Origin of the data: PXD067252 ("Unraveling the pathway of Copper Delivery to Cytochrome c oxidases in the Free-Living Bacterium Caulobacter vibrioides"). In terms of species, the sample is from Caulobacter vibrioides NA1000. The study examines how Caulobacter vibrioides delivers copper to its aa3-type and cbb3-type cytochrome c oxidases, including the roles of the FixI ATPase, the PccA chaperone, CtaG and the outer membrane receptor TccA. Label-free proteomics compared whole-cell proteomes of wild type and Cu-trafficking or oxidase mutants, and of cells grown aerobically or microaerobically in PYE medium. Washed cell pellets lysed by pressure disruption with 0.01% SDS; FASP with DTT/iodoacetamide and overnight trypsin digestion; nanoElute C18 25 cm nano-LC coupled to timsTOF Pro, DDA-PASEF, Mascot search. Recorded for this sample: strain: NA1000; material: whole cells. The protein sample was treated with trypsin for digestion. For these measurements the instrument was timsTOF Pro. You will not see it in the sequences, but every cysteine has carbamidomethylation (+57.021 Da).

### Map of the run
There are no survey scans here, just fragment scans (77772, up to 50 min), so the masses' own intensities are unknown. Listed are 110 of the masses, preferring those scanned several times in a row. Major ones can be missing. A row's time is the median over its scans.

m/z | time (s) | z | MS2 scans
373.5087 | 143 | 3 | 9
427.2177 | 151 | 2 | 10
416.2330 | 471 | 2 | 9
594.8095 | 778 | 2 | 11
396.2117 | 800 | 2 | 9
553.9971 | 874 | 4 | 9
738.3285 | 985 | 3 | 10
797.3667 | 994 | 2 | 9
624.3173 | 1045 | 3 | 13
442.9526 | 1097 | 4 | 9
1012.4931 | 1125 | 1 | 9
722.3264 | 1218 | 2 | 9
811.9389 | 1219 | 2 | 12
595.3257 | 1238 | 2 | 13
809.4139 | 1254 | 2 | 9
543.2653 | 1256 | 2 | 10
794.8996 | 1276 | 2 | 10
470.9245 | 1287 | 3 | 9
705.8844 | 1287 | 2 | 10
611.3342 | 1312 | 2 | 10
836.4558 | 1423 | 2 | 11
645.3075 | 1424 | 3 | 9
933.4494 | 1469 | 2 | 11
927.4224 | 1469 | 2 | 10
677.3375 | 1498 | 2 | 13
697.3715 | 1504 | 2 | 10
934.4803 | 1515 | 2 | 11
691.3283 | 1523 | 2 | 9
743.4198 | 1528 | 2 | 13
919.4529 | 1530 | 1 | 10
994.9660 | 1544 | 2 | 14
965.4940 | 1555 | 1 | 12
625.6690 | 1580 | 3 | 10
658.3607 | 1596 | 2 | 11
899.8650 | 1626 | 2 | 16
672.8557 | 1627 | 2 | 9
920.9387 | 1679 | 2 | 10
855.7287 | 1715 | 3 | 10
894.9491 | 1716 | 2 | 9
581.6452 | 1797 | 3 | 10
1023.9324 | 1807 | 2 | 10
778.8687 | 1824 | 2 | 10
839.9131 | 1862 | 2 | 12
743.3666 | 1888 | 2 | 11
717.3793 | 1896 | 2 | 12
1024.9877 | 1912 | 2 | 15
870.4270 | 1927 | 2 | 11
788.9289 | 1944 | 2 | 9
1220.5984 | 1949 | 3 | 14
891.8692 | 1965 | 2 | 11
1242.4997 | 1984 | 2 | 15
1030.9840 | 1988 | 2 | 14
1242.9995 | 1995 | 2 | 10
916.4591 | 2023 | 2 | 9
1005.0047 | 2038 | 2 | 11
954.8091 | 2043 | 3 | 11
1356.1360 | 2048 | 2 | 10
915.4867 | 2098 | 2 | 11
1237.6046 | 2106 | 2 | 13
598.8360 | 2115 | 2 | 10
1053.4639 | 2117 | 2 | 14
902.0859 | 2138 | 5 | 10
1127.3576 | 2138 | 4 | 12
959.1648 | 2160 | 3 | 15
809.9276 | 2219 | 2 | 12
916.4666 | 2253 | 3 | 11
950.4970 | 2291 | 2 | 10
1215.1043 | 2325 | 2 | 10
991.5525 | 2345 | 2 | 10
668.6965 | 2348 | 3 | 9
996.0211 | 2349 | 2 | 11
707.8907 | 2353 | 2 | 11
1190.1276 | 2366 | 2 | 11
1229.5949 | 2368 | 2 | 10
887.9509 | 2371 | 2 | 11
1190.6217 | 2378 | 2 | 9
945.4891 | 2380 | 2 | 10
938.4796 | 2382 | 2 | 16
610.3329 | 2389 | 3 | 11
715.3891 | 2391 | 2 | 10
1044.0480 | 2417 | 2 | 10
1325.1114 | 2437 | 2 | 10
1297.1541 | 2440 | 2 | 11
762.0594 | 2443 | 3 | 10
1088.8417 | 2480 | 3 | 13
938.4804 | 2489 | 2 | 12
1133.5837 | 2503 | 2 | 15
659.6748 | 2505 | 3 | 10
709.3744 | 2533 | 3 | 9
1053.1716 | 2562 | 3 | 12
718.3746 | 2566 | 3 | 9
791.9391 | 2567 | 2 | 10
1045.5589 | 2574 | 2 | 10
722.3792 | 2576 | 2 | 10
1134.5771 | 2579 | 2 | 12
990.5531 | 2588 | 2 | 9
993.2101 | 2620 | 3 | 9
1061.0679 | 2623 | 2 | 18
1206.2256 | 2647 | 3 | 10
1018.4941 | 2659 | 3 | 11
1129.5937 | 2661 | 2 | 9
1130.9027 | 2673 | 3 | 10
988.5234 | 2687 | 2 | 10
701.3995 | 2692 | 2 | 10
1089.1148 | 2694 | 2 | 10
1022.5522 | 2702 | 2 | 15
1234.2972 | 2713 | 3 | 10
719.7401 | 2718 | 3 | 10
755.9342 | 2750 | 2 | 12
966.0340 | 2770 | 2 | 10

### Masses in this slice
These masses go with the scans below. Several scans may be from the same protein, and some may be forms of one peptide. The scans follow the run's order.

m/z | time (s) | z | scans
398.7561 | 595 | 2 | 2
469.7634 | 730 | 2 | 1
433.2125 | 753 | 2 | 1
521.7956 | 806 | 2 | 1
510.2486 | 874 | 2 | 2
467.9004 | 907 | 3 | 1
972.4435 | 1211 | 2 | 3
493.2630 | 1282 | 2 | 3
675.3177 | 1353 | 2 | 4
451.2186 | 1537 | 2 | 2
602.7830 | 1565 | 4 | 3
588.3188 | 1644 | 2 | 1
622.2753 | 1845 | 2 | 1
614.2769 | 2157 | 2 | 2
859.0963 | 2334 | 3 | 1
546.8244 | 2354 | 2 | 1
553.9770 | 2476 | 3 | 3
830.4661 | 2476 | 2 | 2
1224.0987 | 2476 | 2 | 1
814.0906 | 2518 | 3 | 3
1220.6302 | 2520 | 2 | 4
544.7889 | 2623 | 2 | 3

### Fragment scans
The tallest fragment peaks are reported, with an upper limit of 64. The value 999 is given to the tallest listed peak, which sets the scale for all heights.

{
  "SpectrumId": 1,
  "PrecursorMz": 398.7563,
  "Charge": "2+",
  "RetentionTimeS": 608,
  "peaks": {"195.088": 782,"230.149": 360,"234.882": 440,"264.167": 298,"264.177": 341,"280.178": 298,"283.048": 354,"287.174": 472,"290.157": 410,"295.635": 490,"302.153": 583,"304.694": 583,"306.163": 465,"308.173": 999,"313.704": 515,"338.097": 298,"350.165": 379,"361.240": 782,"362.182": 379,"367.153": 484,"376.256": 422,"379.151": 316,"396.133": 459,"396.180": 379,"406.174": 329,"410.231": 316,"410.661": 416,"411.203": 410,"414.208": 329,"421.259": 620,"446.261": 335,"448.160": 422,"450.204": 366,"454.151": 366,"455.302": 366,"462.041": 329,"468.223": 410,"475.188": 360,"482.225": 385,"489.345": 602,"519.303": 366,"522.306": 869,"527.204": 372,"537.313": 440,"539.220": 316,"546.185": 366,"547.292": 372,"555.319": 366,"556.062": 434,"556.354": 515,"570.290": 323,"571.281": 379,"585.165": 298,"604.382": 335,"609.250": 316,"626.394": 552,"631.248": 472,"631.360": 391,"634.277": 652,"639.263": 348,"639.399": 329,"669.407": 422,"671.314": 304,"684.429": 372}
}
Assigned peaks: 376.256 y3+, 489.345 y4+, 626.394 y5+, 313.704 y5++, 308.173 b3+, 421.259 b4+, 522.306 b5+, 304.694 y5-H2O++, 290.157 b3-H2O+, 280.178 a3+
Suggested sequence: LGHITKK (confidence 0.90)
Protein: DEAD-box RNA helicase-like protein (CCNA_01546, A0A0H3C896)

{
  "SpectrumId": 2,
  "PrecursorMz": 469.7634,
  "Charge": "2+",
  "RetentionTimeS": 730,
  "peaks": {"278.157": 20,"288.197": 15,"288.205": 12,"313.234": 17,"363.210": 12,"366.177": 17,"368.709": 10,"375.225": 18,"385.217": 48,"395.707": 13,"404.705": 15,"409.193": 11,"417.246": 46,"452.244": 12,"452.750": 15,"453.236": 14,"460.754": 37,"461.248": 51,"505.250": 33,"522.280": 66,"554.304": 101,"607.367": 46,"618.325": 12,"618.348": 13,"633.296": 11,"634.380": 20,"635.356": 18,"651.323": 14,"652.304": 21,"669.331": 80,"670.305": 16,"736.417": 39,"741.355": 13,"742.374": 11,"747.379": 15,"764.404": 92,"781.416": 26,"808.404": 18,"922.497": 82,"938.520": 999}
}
Assigned peaks: 417.246 y3+, 554.304 y4+, 669.331 y5+, 385.217 b3+, 522.280 b4+, 635.356 b5+, 764.404 b6+, 651.323 y5-H2O+, 652.304 y5-NH3+, 808.404 y6-NH3+, 404.705 y6-NH3++, 505.250 b4-NH3+, 747.379 b6-NH3+, 607.367 a5+, 460.754 precursor-H2O++, 461.248 precursor-NH3++, 938.520 precursor+, 366.177 DHI internal, 409.193 RDH internal
Suggested sequence: LRDHIER (confidence 0.99)
Protein: DEAD-box RNA helicase-like protein (CCNA_01546, A0A0H3C896)

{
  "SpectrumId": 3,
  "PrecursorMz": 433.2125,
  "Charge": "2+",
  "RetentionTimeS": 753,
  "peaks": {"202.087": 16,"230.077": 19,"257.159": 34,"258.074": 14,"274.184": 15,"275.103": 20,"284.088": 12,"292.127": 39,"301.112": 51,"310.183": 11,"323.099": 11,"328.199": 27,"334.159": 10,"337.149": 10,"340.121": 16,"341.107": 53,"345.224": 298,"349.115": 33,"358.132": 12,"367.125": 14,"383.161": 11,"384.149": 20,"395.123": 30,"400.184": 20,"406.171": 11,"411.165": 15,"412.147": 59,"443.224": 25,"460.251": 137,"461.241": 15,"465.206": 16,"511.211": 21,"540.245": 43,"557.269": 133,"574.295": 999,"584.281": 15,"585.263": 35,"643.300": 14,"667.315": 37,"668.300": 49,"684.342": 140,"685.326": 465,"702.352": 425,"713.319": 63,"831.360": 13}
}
Assigned peaks: 274.184 y2+, 345.224 y3+, 460.251 y4+, 574.295 y5+, 702.352 y6+, 292.127 b2+, 406.171 b3+, 257.159 y2-NH3+, 328.199 y3-NH3+, 443.224 y4-NH3+, 557.269 y5-NH3+, 684.342 y6-H2O+, 685.326 y6-NH3+, 275.103 b2-NH3+, 230.077 ND internal, 301.112 NDA internal, 358.132 QND internal, 400.184 NDAV internal
Suggested sequence: YQNDAVR (confidence 0.99)
Protein: DEAD-box RNA helicase-like protein (CCNA_01546, A0A0H3C896)

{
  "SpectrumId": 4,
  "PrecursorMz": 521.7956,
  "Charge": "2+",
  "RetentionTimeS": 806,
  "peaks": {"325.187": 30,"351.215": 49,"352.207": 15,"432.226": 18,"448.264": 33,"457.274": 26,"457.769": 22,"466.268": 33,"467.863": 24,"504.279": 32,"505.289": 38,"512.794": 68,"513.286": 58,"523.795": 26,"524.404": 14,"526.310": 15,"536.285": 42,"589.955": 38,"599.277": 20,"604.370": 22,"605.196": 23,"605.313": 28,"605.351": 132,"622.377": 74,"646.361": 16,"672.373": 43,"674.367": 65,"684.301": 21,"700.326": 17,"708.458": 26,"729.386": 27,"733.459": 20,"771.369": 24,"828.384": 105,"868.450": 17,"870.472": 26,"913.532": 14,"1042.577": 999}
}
Assigned peaks: 622.377 y5+, 913.532 y7+, 457.274 y7++, 674.367 b5+, 868.450 b7+, 351.215 y3-H2O+, 605.351 y5-NH3+, 733.459 y6-NH3+, 646.361 a5+, 512.794 precursor-H2O++, 513.286 precursor-NH3++, 1042.577 precursor+, 448.264 PRPP internal
Suggested sequence: EYKPRPPR (confidence 0.95)
Protein: DEAD-box RNA helicase-like protein (CCNA_01546, A0A0H3C896)

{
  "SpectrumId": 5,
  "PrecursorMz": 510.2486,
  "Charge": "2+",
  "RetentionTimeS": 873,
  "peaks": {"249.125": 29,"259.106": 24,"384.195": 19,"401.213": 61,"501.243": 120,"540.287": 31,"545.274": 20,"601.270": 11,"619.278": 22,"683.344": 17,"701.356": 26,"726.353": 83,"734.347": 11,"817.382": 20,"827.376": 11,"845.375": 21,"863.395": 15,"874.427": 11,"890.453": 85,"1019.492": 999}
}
Assigned peaks: 401.213 y3+, 890.453 y7+, 619.278 b5+, 845.375 b7+, 384.195 y3-NH3+, 540.287 y4-NH3+, 726.353 y6-NH3+, 259.106 b2-H2O+, 601.270 b5-H2O+, 827.376 b7-H2O+, 249.125 a2+, 817.382 a7+, 501.243 precursor-H2O++, 1019.492 precursor+
Suggested sequence: EFGERPER (confidence 0.90)
Protein: DEAD-box RNA helicase-like protein (CCNA_01546, A0A0H3C896)

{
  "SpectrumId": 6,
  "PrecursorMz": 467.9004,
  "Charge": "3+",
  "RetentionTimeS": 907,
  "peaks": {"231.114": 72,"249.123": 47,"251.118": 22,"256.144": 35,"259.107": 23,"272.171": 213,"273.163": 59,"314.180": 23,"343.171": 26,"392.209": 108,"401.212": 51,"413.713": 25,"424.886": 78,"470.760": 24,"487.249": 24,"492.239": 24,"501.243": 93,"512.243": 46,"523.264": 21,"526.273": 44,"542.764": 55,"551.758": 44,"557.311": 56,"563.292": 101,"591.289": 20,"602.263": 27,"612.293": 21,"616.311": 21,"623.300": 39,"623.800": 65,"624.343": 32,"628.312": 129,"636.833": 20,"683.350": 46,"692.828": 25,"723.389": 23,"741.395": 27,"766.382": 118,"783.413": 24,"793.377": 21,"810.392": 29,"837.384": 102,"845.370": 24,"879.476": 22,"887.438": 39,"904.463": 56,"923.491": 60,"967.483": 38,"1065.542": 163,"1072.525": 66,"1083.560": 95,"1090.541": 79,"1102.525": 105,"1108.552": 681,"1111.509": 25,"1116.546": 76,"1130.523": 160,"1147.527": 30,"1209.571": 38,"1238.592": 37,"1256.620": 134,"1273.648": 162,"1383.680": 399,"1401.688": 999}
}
Assigned peaks: 272.171 y2+, 401.212 y3+, 557.311 y4+, 783.413 y6+, 392.209 y6++, 563.292 y9++, 636.833 y10++, 424.886 y10+++, 845.370 b7+, 501.243 b8++, 1130.523 b9+, 766.382 y6-NH3+, 526.273 y8-NH3++, 1108.552 y9-NH3+, 628.312 y10-NH3++, 259.107 b2-H2O+, 602.263 b5-NH3+, 492.239 b8-H2O++, 1209.571 b10-H2O+, 249.123 a2+, 1102.525 a9+, 1401.688 precursor+, 343.171 GER internal, 512.243 ERPE internal
Suggested sequence: EFGERPEREPR (confidence 0.99)
Protein: DEAD-box RNA helicase-like protein (CCNA_01546, A0A0H3C896)

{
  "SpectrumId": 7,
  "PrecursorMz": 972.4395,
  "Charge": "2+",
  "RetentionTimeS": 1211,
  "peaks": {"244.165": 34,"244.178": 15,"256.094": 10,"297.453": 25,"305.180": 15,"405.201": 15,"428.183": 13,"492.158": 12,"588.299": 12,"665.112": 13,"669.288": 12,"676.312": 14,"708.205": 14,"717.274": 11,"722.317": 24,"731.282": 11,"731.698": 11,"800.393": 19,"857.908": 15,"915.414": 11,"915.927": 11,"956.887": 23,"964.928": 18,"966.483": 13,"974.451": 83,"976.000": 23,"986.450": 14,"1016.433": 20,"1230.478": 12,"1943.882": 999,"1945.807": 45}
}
Assigned peaks: 244.165 y2+, 588.299 y6+, 800.393 y15++, 857.908 y16++, 669.288 b6+, 1016.433 b9+, 722.317 b13++, 1943.882 precursor+
Suggested sequence: DNDAPRPYSPQDSEGAPK (confidence 0.90)
Protein: DEAD-box RNA helicase-like protein (CCNA_01546, A0A0H3C896)

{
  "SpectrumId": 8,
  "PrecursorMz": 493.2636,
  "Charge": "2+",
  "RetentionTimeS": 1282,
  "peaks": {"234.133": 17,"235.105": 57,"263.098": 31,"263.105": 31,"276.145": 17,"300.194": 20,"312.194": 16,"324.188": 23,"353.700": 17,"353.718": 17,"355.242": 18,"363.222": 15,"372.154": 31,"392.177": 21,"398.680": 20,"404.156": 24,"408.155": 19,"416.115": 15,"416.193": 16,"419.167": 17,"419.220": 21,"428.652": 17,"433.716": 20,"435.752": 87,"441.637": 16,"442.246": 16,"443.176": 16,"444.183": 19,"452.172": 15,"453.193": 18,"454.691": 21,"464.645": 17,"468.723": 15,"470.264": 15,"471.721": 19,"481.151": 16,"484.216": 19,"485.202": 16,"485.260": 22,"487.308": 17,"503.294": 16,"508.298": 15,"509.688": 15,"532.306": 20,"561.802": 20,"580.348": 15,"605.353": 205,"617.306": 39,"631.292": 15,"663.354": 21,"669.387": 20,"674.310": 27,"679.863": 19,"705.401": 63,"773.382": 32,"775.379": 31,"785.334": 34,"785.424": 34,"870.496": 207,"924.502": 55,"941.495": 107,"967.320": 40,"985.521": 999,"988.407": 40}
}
Assigned peaks: 870.496 y7+, 435.752 y7++, 263.105 b2+, 617.306 b5+, 508.298 y4-NH3+, 605.353 y5-NH3+, 353.700 y6-NH3++, 235.105 a2+, 985.521 precursor+
Suggested sequence: DFTPRPPR (confidence 0.90)
Protein: DEAD-box RNA helicase-like protein (CCNA_01546, A0A0H3C896)

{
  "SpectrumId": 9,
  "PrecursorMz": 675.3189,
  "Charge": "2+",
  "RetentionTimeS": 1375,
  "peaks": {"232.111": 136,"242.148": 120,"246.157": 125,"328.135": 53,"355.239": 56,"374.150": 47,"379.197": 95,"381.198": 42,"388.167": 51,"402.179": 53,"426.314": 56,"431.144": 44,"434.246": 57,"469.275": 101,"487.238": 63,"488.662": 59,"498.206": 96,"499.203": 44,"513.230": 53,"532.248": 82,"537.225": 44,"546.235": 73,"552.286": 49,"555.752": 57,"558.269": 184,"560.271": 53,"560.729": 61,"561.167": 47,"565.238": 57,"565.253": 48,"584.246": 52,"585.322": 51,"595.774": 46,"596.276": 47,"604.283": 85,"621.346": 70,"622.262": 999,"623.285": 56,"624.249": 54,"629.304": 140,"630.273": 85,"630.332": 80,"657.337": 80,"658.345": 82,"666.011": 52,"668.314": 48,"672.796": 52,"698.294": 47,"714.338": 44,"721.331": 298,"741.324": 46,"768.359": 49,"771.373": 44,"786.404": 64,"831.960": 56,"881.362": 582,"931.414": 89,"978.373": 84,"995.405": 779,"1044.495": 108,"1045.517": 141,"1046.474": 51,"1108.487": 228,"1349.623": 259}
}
Assigned peaks: 246.157 y2+, 565.238 y5+, 622.262 y6+, 721.331 y7+, 881.362 y8+, 995.405 y9+, 498.206 y9++, 1108.487 y10+, 604.283 y11++, 242.148 b3+, 355.239 b4+, 469.275 b5+, 629.304 b6+, 978.373 y9-NH3+, 1044.495 y10-CH4SO+, 546.235 y10-NH3++, 595.774 y11-NH3++, 1349.623 precursor+, 374.150 NCV internal, 388.167 INC internal, 487.238 VINC internal, 596.276 y11-NH3++ M+1
Suggested sequence: AAVINCVGGM[Oxidation]DAR (confidence 0.99)
Protein: DEAD-box RNA helicase-like protein (CCNA_01546, A0A0H3C896)

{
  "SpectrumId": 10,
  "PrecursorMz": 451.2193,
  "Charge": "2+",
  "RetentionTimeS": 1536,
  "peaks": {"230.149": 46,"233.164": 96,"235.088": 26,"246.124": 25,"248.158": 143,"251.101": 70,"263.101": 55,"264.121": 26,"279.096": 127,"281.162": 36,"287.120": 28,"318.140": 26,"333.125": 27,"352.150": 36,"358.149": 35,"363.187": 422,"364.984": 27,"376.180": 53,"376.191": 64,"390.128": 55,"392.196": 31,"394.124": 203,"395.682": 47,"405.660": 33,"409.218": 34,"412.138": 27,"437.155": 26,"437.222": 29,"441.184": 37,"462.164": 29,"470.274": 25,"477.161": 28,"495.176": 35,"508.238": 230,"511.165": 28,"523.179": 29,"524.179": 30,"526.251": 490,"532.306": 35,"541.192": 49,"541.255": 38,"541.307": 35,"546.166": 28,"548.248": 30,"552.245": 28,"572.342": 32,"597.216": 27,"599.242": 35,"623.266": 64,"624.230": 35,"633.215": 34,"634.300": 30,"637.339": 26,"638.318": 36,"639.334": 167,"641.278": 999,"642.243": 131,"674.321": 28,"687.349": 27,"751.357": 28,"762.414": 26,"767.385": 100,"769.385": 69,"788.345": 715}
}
Assigned peaks: 248.158 y2+, 363.187 y3+, 526.251 y4+, 641.278 y5+, 788.345 y6+, 376.191 b3+, 230.149 y2-H2O+, 508.238 y4-H2O+, 623.266 y5-H2O+, 233.164 a2+, 251.101 DY-CO internal, 263.101 FD internal, 279.096 DY internal, 394.124 DYD internal, 495.176 DYDT internal, 541.192 FDYD internal
Suggested sequence: IFDYDTK (confidence 0.99)
Protein: DEAD-box RNA helicase-like protein (CCNA_01546, A0A0H3C896)

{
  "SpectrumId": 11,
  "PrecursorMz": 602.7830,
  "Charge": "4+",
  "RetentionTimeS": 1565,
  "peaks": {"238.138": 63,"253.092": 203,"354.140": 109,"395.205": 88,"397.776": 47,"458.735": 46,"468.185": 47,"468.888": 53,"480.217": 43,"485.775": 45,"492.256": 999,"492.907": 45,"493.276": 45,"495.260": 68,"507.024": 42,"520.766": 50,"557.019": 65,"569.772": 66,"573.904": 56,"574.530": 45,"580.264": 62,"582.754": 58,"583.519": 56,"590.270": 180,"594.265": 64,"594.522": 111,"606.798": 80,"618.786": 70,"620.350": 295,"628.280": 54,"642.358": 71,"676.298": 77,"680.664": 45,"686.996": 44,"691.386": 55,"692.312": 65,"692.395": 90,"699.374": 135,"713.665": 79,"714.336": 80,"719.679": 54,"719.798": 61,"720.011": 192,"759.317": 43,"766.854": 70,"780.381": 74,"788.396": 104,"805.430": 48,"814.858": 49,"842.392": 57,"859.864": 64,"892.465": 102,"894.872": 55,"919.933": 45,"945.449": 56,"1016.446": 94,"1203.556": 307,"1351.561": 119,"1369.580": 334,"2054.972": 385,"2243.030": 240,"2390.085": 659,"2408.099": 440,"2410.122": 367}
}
Assigned peaks: 395.205 y3+, 492.256 y4+, 620.350 y5+, 691.386 y6+, 805.430 y7+, 892.465 y8+, 692.312 y13++, 2054.972 y19+, 253.092 b2+, 354.140 b3+, 1369.580 b13+, 894.872 b17++, 788.396 y7-NH3+, 590.270 b5-NH3+, 1351.561 b13-H2O+, 676.298 b13-H2O++, 2408.099 precursor+
Suggested sequence: DHTPRPSSFGDDGFSNAKPYGR (confidence 0.90)
Protein: DEAD-box RNA helicase-like protein (CCNA_01546, A0A0H3C896)

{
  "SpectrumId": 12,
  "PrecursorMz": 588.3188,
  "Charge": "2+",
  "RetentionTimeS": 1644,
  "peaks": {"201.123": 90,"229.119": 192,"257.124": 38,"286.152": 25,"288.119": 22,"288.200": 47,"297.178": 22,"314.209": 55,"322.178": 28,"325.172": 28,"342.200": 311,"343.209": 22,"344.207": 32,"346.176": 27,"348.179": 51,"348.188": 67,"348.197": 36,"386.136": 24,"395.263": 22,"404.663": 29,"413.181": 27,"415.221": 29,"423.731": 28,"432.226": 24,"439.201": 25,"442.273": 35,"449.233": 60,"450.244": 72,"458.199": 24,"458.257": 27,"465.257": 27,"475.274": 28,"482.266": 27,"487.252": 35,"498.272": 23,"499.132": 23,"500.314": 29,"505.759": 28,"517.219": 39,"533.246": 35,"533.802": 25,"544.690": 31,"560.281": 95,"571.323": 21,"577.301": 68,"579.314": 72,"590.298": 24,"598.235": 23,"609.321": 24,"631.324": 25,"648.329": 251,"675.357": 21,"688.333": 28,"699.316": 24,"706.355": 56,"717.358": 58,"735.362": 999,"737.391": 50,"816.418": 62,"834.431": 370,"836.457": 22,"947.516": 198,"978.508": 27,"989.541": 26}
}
Assigned peaks: 348.188 y4+, 449.233 y5+, 577.301 y6+, 648.329 y7+, 735.362 y8+, 834.431 y9+, 947.516 y10+, 229.119 b2+, 342.200 b3+, 717.358 y8-H2O+, 816.418 y9-H2O+, 465.257 y10-H2O++, 201.123 a2+, 314.209 a3+, 579.314 precursor-H2O++
Suggested sequence: DLLVSAQTGSGK (confidence 0.99)
Protein: DEAD-box RNA helicase-like protein (CCNA_01546, A0A0H3C896)

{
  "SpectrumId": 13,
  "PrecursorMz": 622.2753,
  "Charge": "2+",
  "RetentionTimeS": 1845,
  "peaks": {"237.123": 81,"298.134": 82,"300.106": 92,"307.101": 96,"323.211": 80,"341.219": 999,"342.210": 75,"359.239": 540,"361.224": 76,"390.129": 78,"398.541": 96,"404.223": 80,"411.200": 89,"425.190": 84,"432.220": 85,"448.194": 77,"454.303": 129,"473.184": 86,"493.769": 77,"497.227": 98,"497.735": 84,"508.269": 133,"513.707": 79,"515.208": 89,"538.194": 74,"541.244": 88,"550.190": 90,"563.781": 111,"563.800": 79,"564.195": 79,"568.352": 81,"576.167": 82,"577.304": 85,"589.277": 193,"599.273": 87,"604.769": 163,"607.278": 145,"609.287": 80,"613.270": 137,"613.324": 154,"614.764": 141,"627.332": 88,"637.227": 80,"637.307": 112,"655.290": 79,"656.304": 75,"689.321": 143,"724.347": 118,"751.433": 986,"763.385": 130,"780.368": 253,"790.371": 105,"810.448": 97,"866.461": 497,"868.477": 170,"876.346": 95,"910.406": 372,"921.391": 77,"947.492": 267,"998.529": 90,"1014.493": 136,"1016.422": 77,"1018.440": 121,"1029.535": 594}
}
Assigned peaks: 508.269 y3+, 637.307 y4+, 724.347 y5+, 910.406 y7+, 613.270 precursor-H2O++
Suggested sequence: VSM[Oxidation]EGSEWFR (confidence 0.90)
Protein: DEAD-box RNA helicase-like protein (CCNA_01546, A0A0H3C896)
Probably co-isolated: LTYDPEALPPK (2+, m/z 622.33): 341.219 y3+, 454.303 y4+, 751.433 y7+, 866.461 y8+

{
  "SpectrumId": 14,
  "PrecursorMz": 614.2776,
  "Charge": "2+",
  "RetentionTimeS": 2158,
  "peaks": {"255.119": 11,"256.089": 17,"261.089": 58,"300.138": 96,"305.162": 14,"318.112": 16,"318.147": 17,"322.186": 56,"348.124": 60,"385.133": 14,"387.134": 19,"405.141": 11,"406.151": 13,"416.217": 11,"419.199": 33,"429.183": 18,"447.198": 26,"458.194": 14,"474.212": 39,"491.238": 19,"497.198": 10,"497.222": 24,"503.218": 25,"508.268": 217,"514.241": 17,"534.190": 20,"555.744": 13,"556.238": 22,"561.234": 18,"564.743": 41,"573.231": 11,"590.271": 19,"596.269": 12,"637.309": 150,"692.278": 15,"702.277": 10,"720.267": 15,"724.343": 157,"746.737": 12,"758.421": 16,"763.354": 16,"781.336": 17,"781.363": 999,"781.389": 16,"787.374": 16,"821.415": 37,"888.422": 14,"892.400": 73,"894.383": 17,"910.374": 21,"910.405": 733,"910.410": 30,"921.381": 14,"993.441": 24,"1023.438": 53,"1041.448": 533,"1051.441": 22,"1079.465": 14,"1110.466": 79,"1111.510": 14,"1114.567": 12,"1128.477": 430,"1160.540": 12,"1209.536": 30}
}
Compared with scan 13, the neutral mass is about 16.00 Da lighter. Shared peaks include that scan's y3+, y4+, y5+ and y7+.
Assigned peaks: 322.186 y2+, 508.268 y3+, 637.309 y4+, 724.343 y5+, 781.363 y6+, 910.405 y7+, 1041.448 y8+, 1128.477 y9+, 564.743 y9++, 318.147 b3+, 305.162 y2-NH3+, 491.238 y3-NH3+, 763.354 y6-H2O+, 892.400 y7-H2O+, 1023.438 y8-H2O+, 1110.466 y9-H2O+, 300.138 b3-H2O+, 429.183 b4-H2O+, 573.231 b6-H2O+, 702.277 b7-H2O+, 261.089 ME internal, 318.112 MEG internal, 348.124 SME internal, 405.141 SMEG internal
Suggested sequence: VSMEGSEWFR (confidence 0.99)
Protein: DEAD-box RNA helicase-like protein (CCNA_01546, A0A0H3C896)

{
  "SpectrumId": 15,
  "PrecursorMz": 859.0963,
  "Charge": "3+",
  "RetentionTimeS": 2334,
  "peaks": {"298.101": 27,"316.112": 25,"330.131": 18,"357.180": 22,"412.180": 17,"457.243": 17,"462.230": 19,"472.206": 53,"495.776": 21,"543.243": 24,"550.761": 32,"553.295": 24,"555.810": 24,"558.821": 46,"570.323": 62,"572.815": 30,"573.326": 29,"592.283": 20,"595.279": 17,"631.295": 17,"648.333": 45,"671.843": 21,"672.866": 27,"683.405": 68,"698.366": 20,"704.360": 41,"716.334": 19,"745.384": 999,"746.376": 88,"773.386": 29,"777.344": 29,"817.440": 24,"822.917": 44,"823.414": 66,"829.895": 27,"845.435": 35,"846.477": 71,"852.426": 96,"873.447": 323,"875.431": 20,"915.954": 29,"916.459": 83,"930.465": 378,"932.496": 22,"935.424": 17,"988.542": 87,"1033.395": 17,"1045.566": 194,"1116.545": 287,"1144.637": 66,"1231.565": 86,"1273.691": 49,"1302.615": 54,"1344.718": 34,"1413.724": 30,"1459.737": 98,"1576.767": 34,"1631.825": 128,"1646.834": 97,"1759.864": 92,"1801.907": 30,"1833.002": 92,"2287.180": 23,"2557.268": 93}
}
Assigned peaks: 648.333 y6+, 745.384 y7+, 873.447 y9+, 930.465 y10+, 1116.545 y11+, 1231.565 y12+, 1302.615 y13+, 716.334 y14++, 829.895 y17++, 457.243 b4+, 570.323 b5+, 683.405 b6+, 846.477 b7+, 988.542 b9+, 1045.566 b10+, 1144.637 b11+, 572.815 b11++, 1273.691 b12+, 1344.718 b13+, 672.866 b13++, 1459.737 b14+, 823.414 b15++, 1759.864 b17+, 915.954 b18++, 631.295 y6-NH3+, 553.295 b5-NH3+, 316.112 EAD internal, 357.180 AGVE internal
Suggested sequence: KAEQLLYAAGVEADWGGAPSADSIR (confidence 0.99)
Protein: DEAD-box RNA helicase-like protein (CCNA_01546, A0A0H3C896)

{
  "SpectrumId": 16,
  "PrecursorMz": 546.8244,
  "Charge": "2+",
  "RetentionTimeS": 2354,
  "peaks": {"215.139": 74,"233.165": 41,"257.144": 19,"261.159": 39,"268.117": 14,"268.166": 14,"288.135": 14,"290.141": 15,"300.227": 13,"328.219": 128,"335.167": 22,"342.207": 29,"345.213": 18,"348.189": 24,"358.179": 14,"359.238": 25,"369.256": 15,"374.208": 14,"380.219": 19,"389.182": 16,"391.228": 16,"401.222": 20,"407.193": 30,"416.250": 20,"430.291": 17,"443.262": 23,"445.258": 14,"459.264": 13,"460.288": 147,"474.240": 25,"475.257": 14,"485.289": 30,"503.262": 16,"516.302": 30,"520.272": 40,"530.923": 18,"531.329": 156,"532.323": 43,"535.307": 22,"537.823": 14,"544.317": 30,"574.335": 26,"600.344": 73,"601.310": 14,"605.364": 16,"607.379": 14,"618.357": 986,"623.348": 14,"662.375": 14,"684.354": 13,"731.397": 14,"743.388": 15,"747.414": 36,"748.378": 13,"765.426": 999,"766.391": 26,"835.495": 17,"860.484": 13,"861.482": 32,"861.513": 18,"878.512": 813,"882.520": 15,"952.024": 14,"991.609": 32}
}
Assigned peaks: 359.238 y3+, 460.288 y4+, 531.329 y5+, 618.357 y6+, 765.426 y7+, 878.512 y8+, 991.609 y9+, 215.139 b2+, 328.219 b3+, 342.207 y3-NH3+, 443.262 y4-NH3+, 600.344 y6-H2O+, 747.414 y7-H2O+, 374.208 y7-H2O++, 860.484 y8-H2O+, 861.482 y8-NH3+, 544.317 b5-H2O+, 300.227 a3+, 537.823 precursor-H2O++, 233.165 LF-CO internal, 261.159 LF internal, 348.189 LFS internal, 407.193 FSAT internal
Suggested sequence: TLLFSATLAR (confidence 0.99)
Protein: DEAD-box RNA helicase-like protein (CCNA_01546, A0A0H3C896)

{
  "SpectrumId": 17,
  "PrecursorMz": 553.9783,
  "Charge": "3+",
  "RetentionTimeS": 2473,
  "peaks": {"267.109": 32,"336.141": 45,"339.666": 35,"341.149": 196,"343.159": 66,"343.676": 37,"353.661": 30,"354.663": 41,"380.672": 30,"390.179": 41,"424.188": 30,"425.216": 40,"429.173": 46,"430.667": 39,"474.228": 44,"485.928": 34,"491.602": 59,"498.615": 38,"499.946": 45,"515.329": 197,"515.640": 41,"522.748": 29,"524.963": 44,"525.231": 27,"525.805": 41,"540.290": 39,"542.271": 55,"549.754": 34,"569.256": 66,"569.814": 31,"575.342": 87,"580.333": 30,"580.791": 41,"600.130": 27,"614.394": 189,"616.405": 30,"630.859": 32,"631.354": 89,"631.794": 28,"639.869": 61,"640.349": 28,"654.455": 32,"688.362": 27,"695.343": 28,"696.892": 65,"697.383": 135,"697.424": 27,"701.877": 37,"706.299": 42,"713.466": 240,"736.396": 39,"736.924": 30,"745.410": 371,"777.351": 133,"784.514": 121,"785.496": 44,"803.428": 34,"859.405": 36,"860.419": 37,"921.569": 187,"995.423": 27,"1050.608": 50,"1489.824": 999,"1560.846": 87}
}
Assigned peaks: 515.329 y4+, 614.394 y5+, 713.466 y6+, 784.514 y7+, 921.569 y8+, 1050.608 y9+, 525.805 y9++, 575.342 y10++, 639.869 y11++, 696.892 y12++, 1489.824 y13+, 745.410 y13++, 1560.846 y14+, 474.228 b9++, 630.859 y11-H2O++, 631.354 y11-NH3++, 688.362 y12-NH3++, 736.396 y13-H2O++, 859.405 b8-NH3+, 267.109 EH internal, 341.149 PNE internal, 343.159 NEV internal, 569.256 PNEVE internal
Suggested sequence: VAPNEVEHAVVNLLR (confidence 0.99)
Protein: DEAD-box RNA helicase-like protein (CCNA_01546, A0A0H3C896)

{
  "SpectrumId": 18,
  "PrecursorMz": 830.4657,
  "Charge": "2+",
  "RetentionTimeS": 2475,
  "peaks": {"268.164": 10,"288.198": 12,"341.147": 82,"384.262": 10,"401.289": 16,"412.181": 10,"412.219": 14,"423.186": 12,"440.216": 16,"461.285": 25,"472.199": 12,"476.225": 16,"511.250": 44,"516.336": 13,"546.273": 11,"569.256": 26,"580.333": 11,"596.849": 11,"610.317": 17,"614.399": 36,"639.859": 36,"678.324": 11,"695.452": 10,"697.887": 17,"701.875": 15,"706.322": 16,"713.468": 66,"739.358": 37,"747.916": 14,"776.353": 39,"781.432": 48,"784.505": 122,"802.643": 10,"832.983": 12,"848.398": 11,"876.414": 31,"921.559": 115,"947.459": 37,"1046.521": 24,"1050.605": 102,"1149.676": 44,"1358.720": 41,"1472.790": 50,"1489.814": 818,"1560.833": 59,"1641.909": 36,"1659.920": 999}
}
Same neutral mass as scan 17, at another charge and at about the same time. Shared peaks include scan 17's y5+, y6+, y7+, y8+, y9+, y11++, y13+ and y14+.
Assigned peaks: 288.198 y2+, 401.289 y3+, 614.399 y5+, 713.468 y6+, 784.505 y7+, 921.559 y8+, 461.285 y8++, 1050.605 y9+, 1149.676 y10+, 639.859 y11++, 1489.814 y13+, 1560.833 y14+, 268.164 b3+, 511.250 b5+, 610.317 b6+, 739.358 b7+, 876.414 b8+, 947.459 b9+, 1046.521 b10+, 384.262 y3-NH3+, 1472.790 y13-NH3+, 1659.920 precursor+, 341.147 PNE internal, 412.181 APNE internal, 440.216 PNEV internal, 472.199 NEVE internal, 569.256 PNEVE internal
Suggested sequence: VAPNEVEHAVVNLLR (confidence 0.99)
Protein: DEAD-box RNA helicase-like protein (CCNA_01546, A0A0H3C896)

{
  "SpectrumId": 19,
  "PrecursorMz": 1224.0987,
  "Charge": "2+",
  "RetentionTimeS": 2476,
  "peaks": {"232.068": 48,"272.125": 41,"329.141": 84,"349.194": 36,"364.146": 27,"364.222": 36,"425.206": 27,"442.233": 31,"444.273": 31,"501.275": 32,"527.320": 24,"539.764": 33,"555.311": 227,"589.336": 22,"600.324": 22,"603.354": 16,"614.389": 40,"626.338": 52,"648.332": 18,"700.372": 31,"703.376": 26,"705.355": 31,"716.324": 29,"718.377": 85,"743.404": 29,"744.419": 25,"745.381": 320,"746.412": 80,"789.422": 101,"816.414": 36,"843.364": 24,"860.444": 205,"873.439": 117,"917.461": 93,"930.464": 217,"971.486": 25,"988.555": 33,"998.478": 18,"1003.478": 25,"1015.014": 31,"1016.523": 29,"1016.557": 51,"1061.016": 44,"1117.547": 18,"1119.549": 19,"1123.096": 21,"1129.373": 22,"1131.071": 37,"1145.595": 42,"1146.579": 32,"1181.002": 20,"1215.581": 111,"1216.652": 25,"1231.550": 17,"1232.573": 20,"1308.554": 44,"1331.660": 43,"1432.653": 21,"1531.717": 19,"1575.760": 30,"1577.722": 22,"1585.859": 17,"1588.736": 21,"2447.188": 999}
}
Against scan 15, the neutral mass is about 128.08 Da lighter. Shared peaks include that scan's y6+, y7+, y9+, y10+, y12+ and y14++. Shifted by that mass: that scan's b5+ to 442.233 (b4+ here), b6+ to 555.311 (b5+ here), b7+ to 718.377 (b6+ here), b9+ to 860.444 (b8+ here), b10+ to 917.461 (b9+ here).
Assigned peaks: 648.332 y6+, 745.381 y7+, 816.414 y8+, 873.439 y9+, 930.464 y10+, 1231.550 y12+, 716.324 y14++, 1003.478 y20++, 329.141 b3+, 442.233 b4+, 555.311 b5+, 718.377 b6+, 789.422 b7+, 860.444 b8+, 917.461 b9+, 1016.557 b10+, 1145.595 b11+, 1331.660 b13+, 425.206 b4-NH3+, 700.372 b6-H2O+, 527.320 a5+, 1215.581 precursor-NH3++, 2447.188 precursor+
Suggested sequence: AEQLLYAAGVEADWGGAPSADSIR (confidence 0.99)
Protein: DEAD-box RNA helicase-like protein (CCNA_01546, A0A0H3C896)

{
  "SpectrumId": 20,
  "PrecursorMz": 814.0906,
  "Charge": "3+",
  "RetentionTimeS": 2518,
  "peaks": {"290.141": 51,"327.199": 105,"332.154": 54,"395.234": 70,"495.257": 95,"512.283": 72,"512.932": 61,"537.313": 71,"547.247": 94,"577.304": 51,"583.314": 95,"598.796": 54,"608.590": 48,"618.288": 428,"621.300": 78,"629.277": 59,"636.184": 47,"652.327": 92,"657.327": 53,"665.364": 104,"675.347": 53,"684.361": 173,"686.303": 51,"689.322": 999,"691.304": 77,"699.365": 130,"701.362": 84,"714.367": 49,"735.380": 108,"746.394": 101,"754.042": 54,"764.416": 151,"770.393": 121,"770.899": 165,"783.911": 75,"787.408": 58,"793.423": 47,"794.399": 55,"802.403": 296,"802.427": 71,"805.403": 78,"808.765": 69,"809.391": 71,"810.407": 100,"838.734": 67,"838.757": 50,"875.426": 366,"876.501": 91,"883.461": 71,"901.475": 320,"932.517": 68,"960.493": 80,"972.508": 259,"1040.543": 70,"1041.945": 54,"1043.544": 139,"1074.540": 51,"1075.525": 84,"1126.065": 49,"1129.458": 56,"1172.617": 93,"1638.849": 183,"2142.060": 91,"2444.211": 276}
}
Assigned peaks: 290.141 y2+, 547.247 y5+, 618.288 y6+, 689.322 y7+, 802.403 y8+, 901.475 y9+, 972.508 y10+, 1043.544 y11+, 684.361 y14++, 883.461 y18++, 327.199 b4+, 512.283 b6+, 675.347 b7+, 746.394 b8+, 875.426 b9+, 1638.849 b17+, 577.304 y12-H2O++, 495.257 b6-NH3+, 657.327 b7-H2O+
Suggested sequence: ALAAQGYAEPTPVQAAVLAADAADR (confidence 0.99)
Protein: DEAD-box RNA helicase-like protein (CCNA_01546, A0A0H3C896)

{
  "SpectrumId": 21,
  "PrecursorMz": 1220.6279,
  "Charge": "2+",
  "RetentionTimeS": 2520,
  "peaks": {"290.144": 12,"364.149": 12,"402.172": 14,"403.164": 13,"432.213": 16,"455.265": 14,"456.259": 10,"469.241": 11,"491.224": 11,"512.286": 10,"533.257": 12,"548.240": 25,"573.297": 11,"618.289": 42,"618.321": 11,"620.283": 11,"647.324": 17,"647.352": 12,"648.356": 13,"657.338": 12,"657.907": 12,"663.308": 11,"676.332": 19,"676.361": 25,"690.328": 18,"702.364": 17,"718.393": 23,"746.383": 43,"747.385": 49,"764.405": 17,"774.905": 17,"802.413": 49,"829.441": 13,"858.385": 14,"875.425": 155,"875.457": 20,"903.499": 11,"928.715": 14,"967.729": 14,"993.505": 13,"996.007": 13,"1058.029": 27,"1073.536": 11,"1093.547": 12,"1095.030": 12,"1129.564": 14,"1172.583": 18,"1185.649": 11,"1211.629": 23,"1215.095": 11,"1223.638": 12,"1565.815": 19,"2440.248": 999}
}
The same neutral mass as scan 20, at another charge and at about the same time. The peaks in common include scan 20's b6+, b8+, b9+, y2+, y6+ and y8+.
Assigned peaks: 290.144 y2+, 432.213 y4+, 618.289 y6+, 802.413 y8+, 1565.815 y16+, 993.505 y20++, 455.265 b5+, 512.286 b6+, 746.383 b8+, 875.425 b9+, 1073.536 b11+, 774.905 y16-NH3++, 657.338 b7-H2O+, 858.385 b9-NH3+, 718.393 a8+, 1211.629 precursor-H2O++, 2440.248 precursor+, 364.149 YAE internal
Suggested sequence: ALAAQGYAEPTPVQAAVLAADAADR (confidence 0.90)
Protein: DEAD-box RNA helicase-like protein (CCNA_01546, A0A0H3C896)

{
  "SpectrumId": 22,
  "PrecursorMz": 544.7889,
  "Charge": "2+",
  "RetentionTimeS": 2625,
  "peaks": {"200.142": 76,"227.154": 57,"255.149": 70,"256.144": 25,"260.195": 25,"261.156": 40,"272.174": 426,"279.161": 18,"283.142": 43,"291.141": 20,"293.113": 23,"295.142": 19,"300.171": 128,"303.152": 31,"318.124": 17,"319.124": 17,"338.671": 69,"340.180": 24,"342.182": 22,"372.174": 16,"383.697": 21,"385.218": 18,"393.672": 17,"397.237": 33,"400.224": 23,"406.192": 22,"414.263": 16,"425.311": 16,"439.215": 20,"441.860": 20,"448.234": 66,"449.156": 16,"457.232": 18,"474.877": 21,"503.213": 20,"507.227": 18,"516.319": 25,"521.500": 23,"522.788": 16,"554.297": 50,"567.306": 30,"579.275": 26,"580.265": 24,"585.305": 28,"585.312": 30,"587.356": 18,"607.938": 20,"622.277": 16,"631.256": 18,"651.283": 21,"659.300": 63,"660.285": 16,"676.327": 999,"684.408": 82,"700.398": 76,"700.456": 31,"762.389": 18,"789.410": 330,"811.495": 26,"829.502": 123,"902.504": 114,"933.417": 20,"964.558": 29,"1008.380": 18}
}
Assigned peaks: 448.234 y3+, 579.275 y4+, 676.327 y5+, 338.671 y5++, 789.410 y6+, 902.504 y7+, 300.171 b2+, 318.124 y2-NH3+, 659.300 y5-NH3+, 272.174 a2+
Suggested sequence: WLIPMICR (confidence 0.99)
Protein: DEAD-box RNA helicase-like protein (CCNA_01546, A0A0H3C896)

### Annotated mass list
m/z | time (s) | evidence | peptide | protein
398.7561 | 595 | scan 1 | LGHITKK | DEAD-box RNA helicase-like protein (A0A0H3C896)
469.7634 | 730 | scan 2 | LRDHIER | DEAD-box RNA helicase-like protein (A0A0H3C896)
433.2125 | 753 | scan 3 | YQNDAVR | DEAD-box RNA helicase-like protein (A0A0H3C896)
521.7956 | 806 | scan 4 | EYKPRPPR | DEAD-box RNA helicase-like protein (A0A0H3C896)
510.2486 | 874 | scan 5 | EFGERPER | DEAD-box RNA helicase-like protein (A0A0H3C896)
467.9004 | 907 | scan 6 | EFGERPEREPR | DEAD-box RNA helicase-like protein (A0A0H3C896)
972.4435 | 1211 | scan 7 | DNDAPRPYSPQDSEGAPK | DEAD-box RNA helicase-like protein (A0A0H3C896)
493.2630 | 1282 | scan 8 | DFTPRPPR | DEAD-box RNA helicase-like protein (A0A0H3C896)
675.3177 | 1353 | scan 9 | AAVINCVGGM[Oxidation]DAR | DEAD-box RNA helicase-like protein (A0A0H3C896)
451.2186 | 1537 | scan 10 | IFDYDTK | DEAD-box RNA helicase-like protein (A0A0H3C896)
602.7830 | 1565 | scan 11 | DHTPRPSSFGDDGFSNAKPYGR | DEAD-box RNA helicase-like protein (A0A0H3C896)
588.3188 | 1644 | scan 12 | DLLVSAQTGSGK | DEAD-box RNA helicase-like protein (A0A0H3C896)
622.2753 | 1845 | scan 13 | VSM[Oxidation]EGSEWFR | DEAD-box RNA helicase-like protein (A0A0H3C896)
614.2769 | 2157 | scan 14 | VSMEGSEWFR | DEAD-box RNA helicase-like protein (A0A0H3C896)
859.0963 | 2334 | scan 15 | KAEQLLYAAGVEADWGGAPSADSIR | DEAD-box RNA helicase-like protein (A0A0H3C896)
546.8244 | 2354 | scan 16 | TLLFSATLAR | DEAD-box RNA helicase-like protein (A0A0H3C896)
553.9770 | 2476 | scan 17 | VAPNEVEHAVVNLLR | DEAD-box RNA helicase-like protein (A0A0H3C896)
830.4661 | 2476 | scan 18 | VAPNEVEHAVVNLLR | DEAD-box RNA helicase-like protein (A0A0H3C896)
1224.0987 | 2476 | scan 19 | AEQLLYAAGVEADWGGAPSADSIR | DEAD-box RNA helicase-like protein (A0A0H3C896)
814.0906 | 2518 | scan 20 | ALAAQGYAEPTPVQAAVLAADAADR | DEAD-box RNA helicase-like protein (A0A0H3C896)
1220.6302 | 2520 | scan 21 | ALAAQGYAEPTPVQAAVLAADAADR | DEAD-box RNA helicase-like protein (A0A0H3C896)
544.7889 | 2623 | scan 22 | WLIPMICR | DEAD-box RNA helicase-like protein (A0A0H3C896)

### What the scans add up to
- Scans 1, 2, 3, 4, 5, 6, 7, 8, 9, 10, 11, 12, 13, 14, 15, 16, 17, 18, 19, 20, 21 and 22: 19 peptides of DEAD-box RNA helicase-like protein (CCNA_01546, A0A0H3C896). These scans cover residues 13-49, 102-114, 134-140, 181-190, 199-205, 225-239, 354-378, 455-475, 488-502, 509-515, 556-563, 571-578, 596-617 and 633-650 of its 741 residues.